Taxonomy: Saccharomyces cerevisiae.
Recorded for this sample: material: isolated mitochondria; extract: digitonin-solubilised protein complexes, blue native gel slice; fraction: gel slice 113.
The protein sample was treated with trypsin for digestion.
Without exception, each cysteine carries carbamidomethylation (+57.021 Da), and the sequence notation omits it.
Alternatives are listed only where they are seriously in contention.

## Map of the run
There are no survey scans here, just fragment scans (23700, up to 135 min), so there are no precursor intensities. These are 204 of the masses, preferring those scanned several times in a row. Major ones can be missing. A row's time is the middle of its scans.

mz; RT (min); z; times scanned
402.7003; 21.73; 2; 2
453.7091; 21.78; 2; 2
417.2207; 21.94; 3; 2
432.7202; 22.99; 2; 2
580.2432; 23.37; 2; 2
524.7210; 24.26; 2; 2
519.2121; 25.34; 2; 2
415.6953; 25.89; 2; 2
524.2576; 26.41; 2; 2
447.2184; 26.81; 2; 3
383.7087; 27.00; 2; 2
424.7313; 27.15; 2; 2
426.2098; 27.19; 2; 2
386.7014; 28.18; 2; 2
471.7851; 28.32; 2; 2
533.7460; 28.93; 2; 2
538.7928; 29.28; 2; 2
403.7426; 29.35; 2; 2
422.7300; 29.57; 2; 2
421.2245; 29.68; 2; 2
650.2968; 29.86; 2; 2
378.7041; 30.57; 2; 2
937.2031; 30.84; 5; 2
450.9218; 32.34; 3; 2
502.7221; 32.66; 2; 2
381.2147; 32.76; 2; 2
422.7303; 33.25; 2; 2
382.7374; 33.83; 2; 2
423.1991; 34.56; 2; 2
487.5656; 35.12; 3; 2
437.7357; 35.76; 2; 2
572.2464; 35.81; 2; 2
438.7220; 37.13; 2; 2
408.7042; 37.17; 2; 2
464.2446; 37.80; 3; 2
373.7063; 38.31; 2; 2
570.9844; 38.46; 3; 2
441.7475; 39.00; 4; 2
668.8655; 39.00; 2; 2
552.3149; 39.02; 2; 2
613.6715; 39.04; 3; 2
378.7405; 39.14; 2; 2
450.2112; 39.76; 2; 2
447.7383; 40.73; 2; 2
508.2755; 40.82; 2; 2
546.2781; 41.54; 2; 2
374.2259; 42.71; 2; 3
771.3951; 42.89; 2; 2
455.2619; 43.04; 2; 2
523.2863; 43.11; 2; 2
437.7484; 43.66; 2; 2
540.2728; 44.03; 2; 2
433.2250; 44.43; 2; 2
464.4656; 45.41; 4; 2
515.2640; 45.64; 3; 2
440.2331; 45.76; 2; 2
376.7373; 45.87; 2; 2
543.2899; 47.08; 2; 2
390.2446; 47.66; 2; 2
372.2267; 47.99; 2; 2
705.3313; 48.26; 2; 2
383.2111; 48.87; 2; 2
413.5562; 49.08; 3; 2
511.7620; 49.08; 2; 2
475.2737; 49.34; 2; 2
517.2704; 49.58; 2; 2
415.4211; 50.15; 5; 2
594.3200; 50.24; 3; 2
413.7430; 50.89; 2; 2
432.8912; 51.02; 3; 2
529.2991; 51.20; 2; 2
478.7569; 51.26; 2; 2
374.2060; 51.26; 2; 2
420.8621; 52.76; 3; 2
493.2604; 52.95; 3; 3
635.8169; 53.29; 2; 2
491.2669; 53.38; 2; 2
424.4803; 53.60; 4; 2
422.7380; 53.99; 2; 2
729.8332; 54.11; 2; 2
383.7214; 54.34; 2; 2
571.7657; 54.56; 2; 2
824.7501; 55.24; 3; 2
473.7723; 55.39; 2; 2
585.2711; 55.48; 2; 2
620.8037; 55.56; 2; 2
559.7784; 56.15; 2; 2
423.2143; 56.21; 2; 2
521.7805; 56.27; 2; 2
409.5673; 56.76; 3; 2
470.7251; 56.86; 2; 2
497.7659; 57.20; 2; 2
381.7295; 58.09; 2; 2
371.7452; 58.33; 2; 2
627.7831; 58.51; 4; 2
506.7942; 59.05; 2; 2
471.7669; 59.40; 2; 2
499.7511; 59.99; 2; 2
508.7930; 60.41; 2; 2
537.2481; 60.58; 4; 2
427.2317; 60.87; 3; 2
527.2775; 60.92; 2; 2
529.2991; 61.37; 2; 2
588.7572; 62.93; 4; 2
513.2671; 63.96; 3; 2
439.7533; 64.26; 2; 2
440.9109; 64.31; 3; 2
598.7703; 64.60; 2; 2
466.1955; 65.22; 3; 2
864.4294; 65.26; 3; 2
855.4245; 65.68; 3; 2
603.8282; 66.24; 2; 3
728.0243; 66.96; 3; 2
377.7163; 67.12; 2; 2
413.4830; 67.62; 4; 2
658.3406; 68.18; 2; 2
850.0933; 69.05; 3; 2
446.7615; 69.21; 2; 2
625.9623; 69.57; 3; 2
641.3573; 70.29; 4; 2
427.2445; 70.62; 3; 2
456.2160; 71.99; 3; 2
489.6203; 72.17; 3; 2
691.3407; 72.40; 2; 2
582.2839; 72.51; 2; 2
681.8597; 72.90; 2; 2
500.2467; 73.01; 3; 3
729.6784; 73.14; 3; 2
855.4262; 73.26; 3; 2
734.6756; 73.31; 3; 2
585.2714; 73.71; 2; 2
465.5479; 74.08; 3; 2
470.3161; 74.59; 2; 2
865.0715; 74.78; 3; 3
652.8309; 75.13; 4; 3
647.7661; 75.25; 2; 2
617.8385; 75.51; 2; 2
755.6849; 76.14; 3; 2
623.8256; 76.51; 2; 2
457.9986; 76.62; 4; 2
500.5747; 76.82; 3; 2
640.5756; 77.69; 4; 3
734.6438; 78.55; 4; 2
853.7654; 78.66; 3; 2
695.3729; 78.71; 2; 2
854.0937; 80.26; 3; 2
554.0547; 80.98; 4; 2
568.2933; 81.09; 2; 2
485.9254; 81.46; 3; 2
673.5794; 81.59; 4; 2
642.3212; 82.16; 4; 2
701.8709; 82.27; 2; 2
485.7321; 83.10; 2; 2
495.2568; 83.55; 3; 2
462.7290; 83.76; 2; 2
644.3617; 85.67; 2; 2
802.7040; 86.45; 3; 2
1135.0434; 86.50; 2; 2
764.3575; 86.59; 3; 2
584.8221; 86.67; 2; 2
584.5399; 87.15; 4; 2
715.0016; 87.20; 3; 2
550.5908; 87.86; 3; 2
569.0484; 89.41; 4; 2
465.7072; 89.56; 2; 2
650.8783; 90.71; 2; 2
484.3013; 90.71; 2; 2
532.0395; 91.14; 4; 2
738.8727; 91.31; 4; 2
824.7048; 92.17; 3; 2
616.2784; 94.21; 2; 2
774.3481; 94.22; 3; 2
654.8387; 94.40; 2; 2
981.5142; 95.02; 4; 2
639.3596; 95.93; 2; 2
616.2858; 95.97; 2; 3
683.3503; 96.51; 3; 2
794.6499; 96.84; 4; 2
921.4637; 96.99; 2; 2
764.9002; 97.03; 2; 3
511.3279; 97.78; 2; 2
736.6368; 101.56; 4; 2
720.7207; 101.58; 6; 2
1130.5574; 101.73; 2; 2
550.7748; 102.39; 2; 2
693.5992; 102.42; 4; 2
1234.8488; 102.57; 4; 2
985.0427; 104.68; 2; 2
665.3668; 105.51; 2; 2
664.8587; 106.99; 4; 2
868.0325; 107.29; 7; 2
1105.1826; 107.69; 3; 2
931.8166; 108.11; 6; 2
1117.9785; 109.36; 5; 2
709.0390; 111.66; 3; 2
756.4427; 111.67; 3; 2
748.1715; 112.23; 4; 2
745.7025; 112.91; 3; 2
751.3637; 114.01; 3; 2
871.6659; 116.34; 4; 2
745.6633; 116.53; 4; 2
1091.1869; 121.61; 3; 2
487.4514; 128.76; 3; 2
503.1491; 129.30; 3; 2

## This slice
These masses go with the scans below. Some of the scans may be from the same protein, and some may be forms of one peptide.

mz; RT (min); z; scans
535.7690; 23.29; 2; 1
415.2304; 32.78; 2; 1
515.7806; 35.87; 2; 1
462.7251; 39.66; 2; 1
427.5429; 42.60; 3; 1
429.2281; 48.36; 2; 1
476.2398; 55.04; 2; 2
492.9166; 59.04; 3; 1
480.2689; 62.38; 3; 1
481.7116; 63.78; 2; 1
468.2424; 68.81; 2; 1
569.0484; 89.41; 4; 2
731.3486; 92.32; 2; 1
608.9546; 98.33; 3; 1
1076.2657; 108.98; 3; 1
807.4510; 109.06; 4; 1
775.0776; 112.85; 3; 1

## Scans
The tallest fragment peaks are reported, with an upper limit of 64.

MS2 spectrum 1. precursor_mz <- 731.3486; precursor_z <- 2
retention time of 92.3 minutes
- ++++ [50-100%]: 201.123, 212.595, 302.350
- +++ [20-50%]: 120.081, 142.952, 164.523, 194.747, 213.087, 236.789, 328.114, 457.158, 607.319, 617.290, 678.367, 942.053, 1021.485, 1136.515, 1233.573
Fragment matches:
y5 607.319
y6 678.367
y9 1021.485
y10 1136.515
y11 1233.573
y11++ 617.290
a2 201.123
internal PD 213.087
internal PDD 328.114
Possible sequences:
- DIPDDEVASMLTR | 90%
Protein: Large ribosomal subunit protein uL29m (MRPL4, P36517)

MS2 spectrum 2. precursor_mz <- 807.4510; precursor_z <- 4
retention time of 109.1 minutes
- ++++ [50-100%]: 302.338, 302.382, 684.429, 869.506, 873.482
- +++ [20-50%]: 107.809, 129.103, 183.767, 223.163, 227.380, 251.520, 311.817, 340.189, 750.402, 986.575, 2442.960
Fragment matches:
y6 684.429
y8 869.506
b8 873.482
b9 986.575
y1-H2O 129.103
internal PLE 340.189
Possible sequences:
- KPVSFSNILLGACLNLSEVTTLGQPLEVVK | 60%
Protein: Citrate/oxoglutarate carrier protein (YHM2, Q04013), if the peptide is right

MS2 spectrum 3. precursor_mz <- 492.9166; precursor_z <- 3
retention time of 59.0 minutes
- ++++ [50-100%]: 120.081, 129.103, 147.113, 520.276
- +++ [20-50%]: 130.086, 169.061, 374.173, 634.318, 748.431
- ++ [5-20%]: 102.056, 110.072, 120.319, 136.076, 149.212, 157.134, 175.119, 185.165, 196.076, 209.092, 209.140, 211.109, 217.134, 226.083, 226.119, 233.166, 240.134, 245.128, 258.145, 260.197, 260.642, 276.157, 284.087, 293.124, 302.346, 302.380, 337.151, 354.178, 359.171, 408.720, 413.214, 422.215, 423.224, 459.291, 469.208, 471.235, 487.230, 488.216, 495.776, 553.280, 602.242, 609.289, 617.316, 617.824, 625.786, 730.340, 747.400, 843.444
Fragment matches:
y1 147.113
y2 276.157
y3 423.224
y4 520.276
y4++ 260.642
y5 634.318
y6 747.400
y9++ 553.280
b5 602.242
b6 730.340
b7++ 422.215
y1-H2O 129.103
y1-NH3 130.086
y2-H2O 258.145
b2-H2O 226.083
b3-H2O 354.178
b4-H2O 469.208
b7-H2O++ 413.214
a1 102.056
internal PF-CO 217.134
internal PF 245.128
internal NPF 359.171
internal PFE 374.173
internal NPFE 488.216
immonium F 120.081
Possible sequences:
- [Formyl]-TNKDDKLNPFEK | 90%
Protein: Citrate/oxoglutarate carrier protein (YHM2, Q04013)

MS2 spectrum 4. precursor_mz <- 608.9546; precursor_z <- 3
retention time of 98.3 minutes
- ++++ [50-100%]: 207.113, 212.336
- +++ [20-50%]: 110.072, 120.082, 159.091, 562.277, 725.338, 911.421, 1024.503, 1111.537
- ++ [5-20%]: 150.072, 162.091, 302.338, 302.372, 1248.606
Fragment matches:
y4 562.277
y5 725.338
y6 911.421
y7 1024.503
y8 1111.537
y9 1248.606
a2 207.113
immonium H 110.072
immonium F 120.082
immonium W 159.091
Possible sequences:
- SFNDLHSLWYNCLR | 90%
Protein: Large ribosomal subunit protein uL29m (MRPL4, P36517)

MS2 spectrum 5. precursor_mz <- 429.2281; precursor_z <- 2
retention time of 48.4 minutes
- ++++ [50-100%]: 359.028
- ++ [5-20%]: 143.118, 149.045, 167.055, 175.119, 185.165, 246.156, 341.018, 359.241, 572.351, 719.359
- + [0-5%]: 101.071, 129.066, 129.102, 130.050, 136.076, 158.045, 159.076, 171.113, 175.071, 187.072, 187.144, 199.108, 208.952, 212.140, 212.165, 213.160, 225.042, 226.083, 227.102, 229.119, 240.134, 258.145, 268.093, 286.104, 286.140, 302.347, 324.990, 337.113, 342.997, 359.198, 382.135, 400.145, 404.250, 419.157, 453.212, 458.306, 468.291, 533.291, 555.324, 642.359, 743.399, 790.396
Fragment matches:
y1 175.119
y2 246.156
y3 359.241
y4 458.306
y5 572.351
b1 158.045
b2 286.104
b3 400.145
y5-NH3 555.324
b2-H2O 268.093
b3-H2O 382.135
a1 130.050
immonium Q 101.071
Possible sequences:
- [Formyl]-EQNVLAR | 40%
Protein: Large ribosomal subunit protein uL29m (MRPL4, P36517), if the peptide is right

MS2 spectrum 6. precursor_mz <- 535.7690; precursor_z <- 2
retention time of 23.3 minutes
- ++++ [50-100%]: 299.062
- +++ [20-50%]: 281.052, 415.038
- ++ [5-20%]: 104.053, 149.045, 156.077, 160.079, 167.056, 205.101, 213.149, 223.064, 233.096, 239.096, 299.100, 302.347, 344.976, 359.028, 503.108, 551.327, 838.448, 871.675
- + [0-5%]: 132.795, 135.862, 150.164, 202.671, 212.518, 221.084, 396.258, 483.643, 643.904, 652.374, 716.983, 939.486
Fragment matches:
y1 156.077
y5 551.327
y6 652.374
y8 838.448
y9 939.486
b2 233.096
a2 205.101
immonium M 104.053
Possible sequences:
- MTGETPVAKH | 90%
Protein: Citrate/oxoglutarate carrier protein (YHM2, Q04013)

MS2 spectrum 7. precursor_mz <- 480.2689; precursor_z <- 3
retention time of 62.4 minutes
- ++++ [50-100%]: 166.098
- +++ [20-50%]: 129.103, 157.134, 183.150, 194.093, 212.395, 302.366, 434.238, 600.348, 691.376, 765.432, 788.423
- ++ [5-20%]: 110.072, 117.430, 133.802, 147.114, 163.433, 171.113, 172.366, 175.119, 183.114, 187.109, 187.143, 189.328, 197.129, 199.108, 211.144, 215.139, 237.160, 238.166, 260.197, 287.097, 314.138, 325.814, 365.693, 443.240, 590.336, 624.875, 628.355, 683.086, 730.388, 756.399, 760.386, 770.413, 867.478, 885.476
Fragment matches:
y1 175.119
y5 590.336
y6 691.376
y7 788.423
y8 885.476
y8++ 443.240
b2 215.139
y7-H2O 770.413
y8-H2O 867.478
y8-H2O++ 434.238
b2-H2O 197.129
a2 187.143
Possible sequences:
- ITEPIPPTTSNLR | 99%
Protein: Large ribosomal subunit protein uL29m (MRPL4, P36517)

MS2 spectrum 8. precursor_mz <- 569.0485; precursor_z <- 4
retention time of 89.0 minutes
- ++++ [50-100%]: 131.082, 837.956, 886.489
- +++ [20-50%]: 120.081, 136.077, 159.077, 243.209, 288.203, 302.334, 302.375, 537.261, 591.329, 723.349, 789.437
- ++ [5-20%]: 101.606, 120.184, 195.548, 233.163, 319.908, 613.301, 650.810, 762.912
Fragment matches:
y2 288.203
y13++ 789.437
y14++ 837.956
y15++ 886.489
y15+++ 591.329
b2 159.077
a2 131.082
Possible sequences:
- SADDLPPSSHIRPWSIPELR | 90%
Protein: Large ribosomal subunit protein uL29m (MRPL4, P36517)

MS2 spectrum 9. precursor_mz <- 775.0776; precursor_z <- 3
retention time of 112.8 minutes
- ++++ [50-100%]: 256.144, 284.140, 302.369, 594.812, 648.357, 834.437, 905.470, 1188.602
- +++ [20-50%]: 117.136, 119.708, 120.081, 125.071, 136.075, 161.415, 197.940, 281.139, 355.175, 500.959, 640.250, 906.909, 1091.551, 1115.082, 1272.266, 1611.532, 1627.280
Fragment matches:
y6 648.357
y7 834.437
y8 905.470
y9 1091.551
y10 1188.602
y10++ 594.812
internal PWA 355.175
immonium Y 136.075
Possible sequences:
- GGILGYYQGLIPWAWIEASTK | 90%
Protein: Citrate/oxoglutarate carrier protein (YHM2, Q04013)

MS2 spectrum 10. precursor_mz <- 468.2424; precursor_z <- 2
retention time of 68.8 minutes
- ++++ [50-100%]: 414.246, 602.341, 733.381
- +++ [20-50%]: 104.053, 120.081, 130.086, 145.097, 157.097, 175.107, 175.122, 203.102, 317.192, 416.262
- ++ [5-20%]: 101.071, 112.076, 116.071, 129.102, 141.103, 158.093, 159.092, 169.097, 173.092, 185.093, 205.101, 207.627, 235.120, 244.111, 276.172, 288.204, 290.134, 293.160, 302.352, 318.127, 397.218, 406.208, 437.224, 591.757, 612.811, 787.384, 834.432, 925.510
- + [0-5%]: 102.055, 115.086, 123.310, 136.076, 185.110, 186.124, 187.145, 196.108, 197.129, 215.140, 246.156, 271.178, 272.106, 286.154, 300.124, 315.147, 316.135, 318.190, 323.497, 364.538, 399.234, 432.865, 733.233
Fragment matches:
y2 288.204
y3 416.262
y4 602.341
y5 733.381
y6 834.432
b2 203.102
y1-NH3 158.093
y2-NH3 271.178
y3-NH3 399.234
y4-NH3++ 293.160
b2-H2O 185.093
b3-H2O 316.135
a2 175.107
internal MW-CO 290.134
internal WQ 315.147
internal MW 318.127
immonium Q 101.071
immonium M 104.053
immonium W 159.092
Possible sequences:
- TTMWQIR | 99%
Protein: Large ribosomal subunit protein uL29m (MRPL4, P36517)

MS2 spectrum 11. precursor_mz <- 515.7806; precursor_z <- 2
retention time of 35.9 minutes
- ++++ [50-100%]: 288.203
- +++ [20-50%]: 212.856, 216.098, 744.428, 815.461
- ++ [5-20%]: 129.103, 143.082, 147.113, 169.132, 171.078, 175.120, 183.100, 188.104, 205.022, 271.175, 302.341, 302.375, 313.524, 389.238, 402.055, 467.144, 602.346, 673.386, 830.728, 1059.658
Fragment matches:
y1 147.113
y3 389.238
y5 602.346
y6 673.386
y7 744.428
y8 815.461
b2 216.098
y1-H2O 129.103
a2 188.104
Possible sequences:
- NTAAANVIEK | 99%
Protein: Citrate/oxoglutarate carrier protein (YHM2, Q04013)

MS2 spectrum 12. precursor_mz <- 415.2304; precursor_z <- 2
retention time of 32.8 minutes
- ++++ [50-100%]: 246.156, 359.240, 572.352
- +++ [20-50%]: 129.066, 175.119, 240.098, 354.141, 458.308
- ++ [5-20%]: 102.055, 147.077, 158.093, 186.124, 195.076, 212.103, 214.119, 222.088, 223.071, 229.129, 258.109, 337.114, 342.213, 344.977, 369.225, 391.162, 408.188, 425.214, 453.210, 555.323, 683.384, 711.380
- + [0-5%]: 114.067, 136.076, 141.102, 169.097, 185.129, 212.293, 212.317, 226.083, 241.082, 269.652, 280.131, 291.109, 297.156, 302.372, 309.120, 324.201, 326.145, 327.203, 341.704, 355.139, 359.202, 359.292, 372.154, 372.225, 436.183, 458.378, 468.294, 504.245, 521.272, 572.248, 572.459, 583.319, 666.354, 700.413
Fragment matches:
y1 175.119
y2 246.156
y3 359.240
y4 458.308
y5 572.352
y6 700.413
b2 258.109
b3 372.154
y1-NH3 158.093
y2-NH3 229.129
y3-NH3 342.213
y5-NH3 555.323
y6-NH3 683.384
b2-H2O 240.098
b2-NH3 241.082
b3-H2O 354.141
b4-H2O 453.210
a1 102.055
internal LA 185.129
internal NV-CO 186.124
internal NV 214.119
internal NVL 327.203
Possible sequences:
- EQNVLAR | 99%
Protein: Large ribosomal subunit protein uL29m (MRPL4, P36517)

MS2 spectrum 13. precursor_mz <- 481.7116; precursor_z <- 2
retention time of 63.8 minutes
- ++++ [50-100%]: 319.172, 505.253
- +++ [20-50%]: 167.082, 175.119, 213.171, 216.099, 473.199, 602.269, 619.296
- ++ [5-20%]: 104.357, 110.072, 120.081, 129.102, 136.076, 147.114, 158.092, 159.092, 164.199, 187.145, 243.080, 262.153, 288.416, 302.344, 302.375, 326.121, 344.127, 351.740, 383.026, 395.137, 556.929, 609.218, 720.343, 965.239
Fragment matches:
y1 175.119
y2 262.153
y3 319.172
y4 505.253
y5 619.296
y6 720.343
b2 243.080
b3 344.127
y1-NH3 158.092
y5-NH3 602.269
b3-H2O 326.121
p-NH3++ 473.199
internal TN 216.099
immonium W 159.092
Possible sequences:
- [Gln->pyro-Glu]-QMTNWGSR | 99%
Protein: Citrate/oxoglutarate carrier protein (YHM2, Q04013)

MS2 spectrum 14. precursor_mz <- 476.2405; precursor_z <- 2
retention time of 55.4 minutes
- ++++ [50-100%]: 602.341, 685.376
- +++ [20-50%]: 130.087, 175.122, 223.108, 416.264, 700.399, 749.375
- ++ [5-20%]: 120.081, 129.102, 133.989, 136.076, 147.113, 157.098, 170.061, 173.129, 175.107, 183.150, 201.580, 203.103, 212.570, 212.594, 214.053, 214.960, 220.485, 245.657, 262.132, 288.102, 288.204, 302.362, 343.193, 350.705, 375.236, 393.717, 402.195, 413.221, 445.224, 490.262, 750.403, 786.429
Compared with scan 10, the neutral mass is about 16.00 Da heavier. Shared peaks include scan 10's b2, y2, y3 and y4. Moved by the same mass: that scan's y5 to 749.375.
Fragment matches:
y1 175.122
y2 288.204
y3 416.264
y4 602.341
y5 749.375
b2 203.103
y5-CH4SO 685.376
y6-CH4SO 786.429
a2 175.107
Possible sequences:
- TTM[Oxidation]WQIR | 99%
Protein: Large ribosomal subunit protein uL29m (MRPL4, P36517)

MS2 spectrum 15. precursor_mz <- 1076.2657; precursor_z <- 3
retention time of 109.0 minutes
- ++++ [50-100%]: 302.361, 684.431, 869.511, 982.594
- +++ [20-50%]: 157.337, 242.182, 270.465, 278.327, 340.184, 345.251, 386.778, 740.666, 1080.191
Fragment matches:
y3 345.251
y6 684.431
y8 869.511
y9 982.594
internal PLE 340.184
Possible sequences:
- KPVSFSNILLGACLNLSEVTTLGQPLEVVK | 60%
Protein: Citrate/oxoglutarate carrier protein (YHM2, Q04013), if the peptide is right

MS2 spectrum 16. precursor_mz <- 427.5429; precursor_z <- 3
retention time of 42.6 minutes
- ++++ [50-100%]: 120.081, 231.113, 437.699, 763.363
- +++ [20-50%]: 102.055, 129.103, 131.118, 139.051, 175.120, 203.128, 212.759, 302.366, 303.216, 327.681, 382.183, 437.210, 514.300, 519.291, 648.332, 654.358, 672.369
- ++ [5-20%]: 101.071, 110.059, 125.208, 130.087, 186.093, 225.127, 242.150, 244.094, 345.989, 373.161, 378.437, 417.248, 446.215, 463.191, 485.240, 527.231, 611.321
Fragment matches:
y2 303.216
y4 519.291
y5 648.332
y6 763.363
y6++ 382.183
y7++ 446.215
y1-H2O 129.103
y1-NH3 130.087
y7-H2O++ 437.210
y7-NH3++ 437.699
a1 102.055
internal LQ 242.150
internal QD 244.094
immonium Q 101.071
immonium F 120.081
Possible sequences:
- EFLQDESERK | 99%
Protein: Large ribosomal subunit protein uL29m (MRPL4, P36517)

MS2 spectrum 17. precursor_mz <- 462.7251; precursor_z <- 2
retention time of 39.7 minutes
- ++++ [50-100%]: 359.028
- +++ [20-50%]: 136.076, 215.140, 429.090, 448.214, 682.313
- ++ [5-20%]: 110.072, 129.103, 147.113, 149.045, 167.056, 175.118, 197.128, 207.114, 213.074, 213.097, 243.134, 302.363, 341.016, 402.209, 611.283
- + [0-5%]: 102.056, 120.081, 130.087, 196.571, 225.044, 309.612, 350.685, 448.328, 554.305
Fragment matches:
y1 175.118
y4 448.214
y5 611.283
y6 682.313
b2 243.134
a1 102.056
a2 215.140
immonium Y 136.076
Possible sequences:
- ELAYS[Formyl]ASR | 45%
- ELAYSAS[Formyl]R | 45%
Protein: Large ribosomal subunit protein uL29m (MRPL4, P36517)

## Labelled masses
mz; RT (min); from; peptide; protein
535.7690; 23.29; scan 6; MTGETPVAKH; YHM2
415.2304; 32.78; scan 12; EQNVLAR; MRPL4
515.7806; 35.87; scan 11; NTAAANVIEK; YHM2
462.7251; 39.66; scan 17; ELAYS[Formyl]ASR (site uncertain); MRPL4
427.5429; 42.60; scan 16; EFLQDESERK; MRPL4
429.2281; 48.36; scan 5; [Formyl]-EQNVLAR (only a guess); MRPL4, if the peptide is right
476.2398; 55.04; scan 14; TTM[Oxidation]WQIR; MRPL4
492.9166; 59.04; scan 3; [Formyl]-TNKDDKLNPFEK; YHM2
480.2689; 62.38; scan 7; ITEPIPPTTSNLR; MRPL4
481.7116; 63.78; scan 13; [Gln->pyro-Glu]-QMTNWGSR; YHM2
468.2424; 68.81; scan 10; TTMWQIR; MRPL4
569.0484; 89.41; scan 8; SADDLPPSSHIRPWSIPELR; MRPL4
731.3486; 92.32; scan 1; DIPDDEVASMLTR; MRPL4
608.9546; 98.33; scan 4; SFNDLHSLWYNCLR; MRPL4
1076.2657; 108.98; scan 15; KPVSFSNILLGACLNLSEVTTLGQPLEVVK (uncertain); YHM2, if the peptide is right
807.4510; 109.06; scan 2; KPVSFSNILLGACLNLSEVTTLGQPLEVVK (uncertain); YHM2, if the peptide is right
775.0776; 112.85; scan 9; GGILGYYQGLIPWAWIEASTK; YHM2

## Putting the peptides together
- Scans 1, 4, 7, 8, 10, 12, 14, 16 and 17: 8 peptides of Large ribosomal subunit protein uL29m (MRPL4, P36517). These scans cover residues 49-61, 80-99, 102-122, 147-153, 160-177 and 192-204 of its 319 residues. Scan 5 may belong here too.
- Scans 3, 6, 9, 11 and 13: 5 peptides of Citrate/oxoglutarate carrier protein (YHM2, Q04013). These scans cover residues 6-15, 67-87, 182-189, 207-218 and 305-314 of its 314 residues. Scans 2 and 15 may belong here too.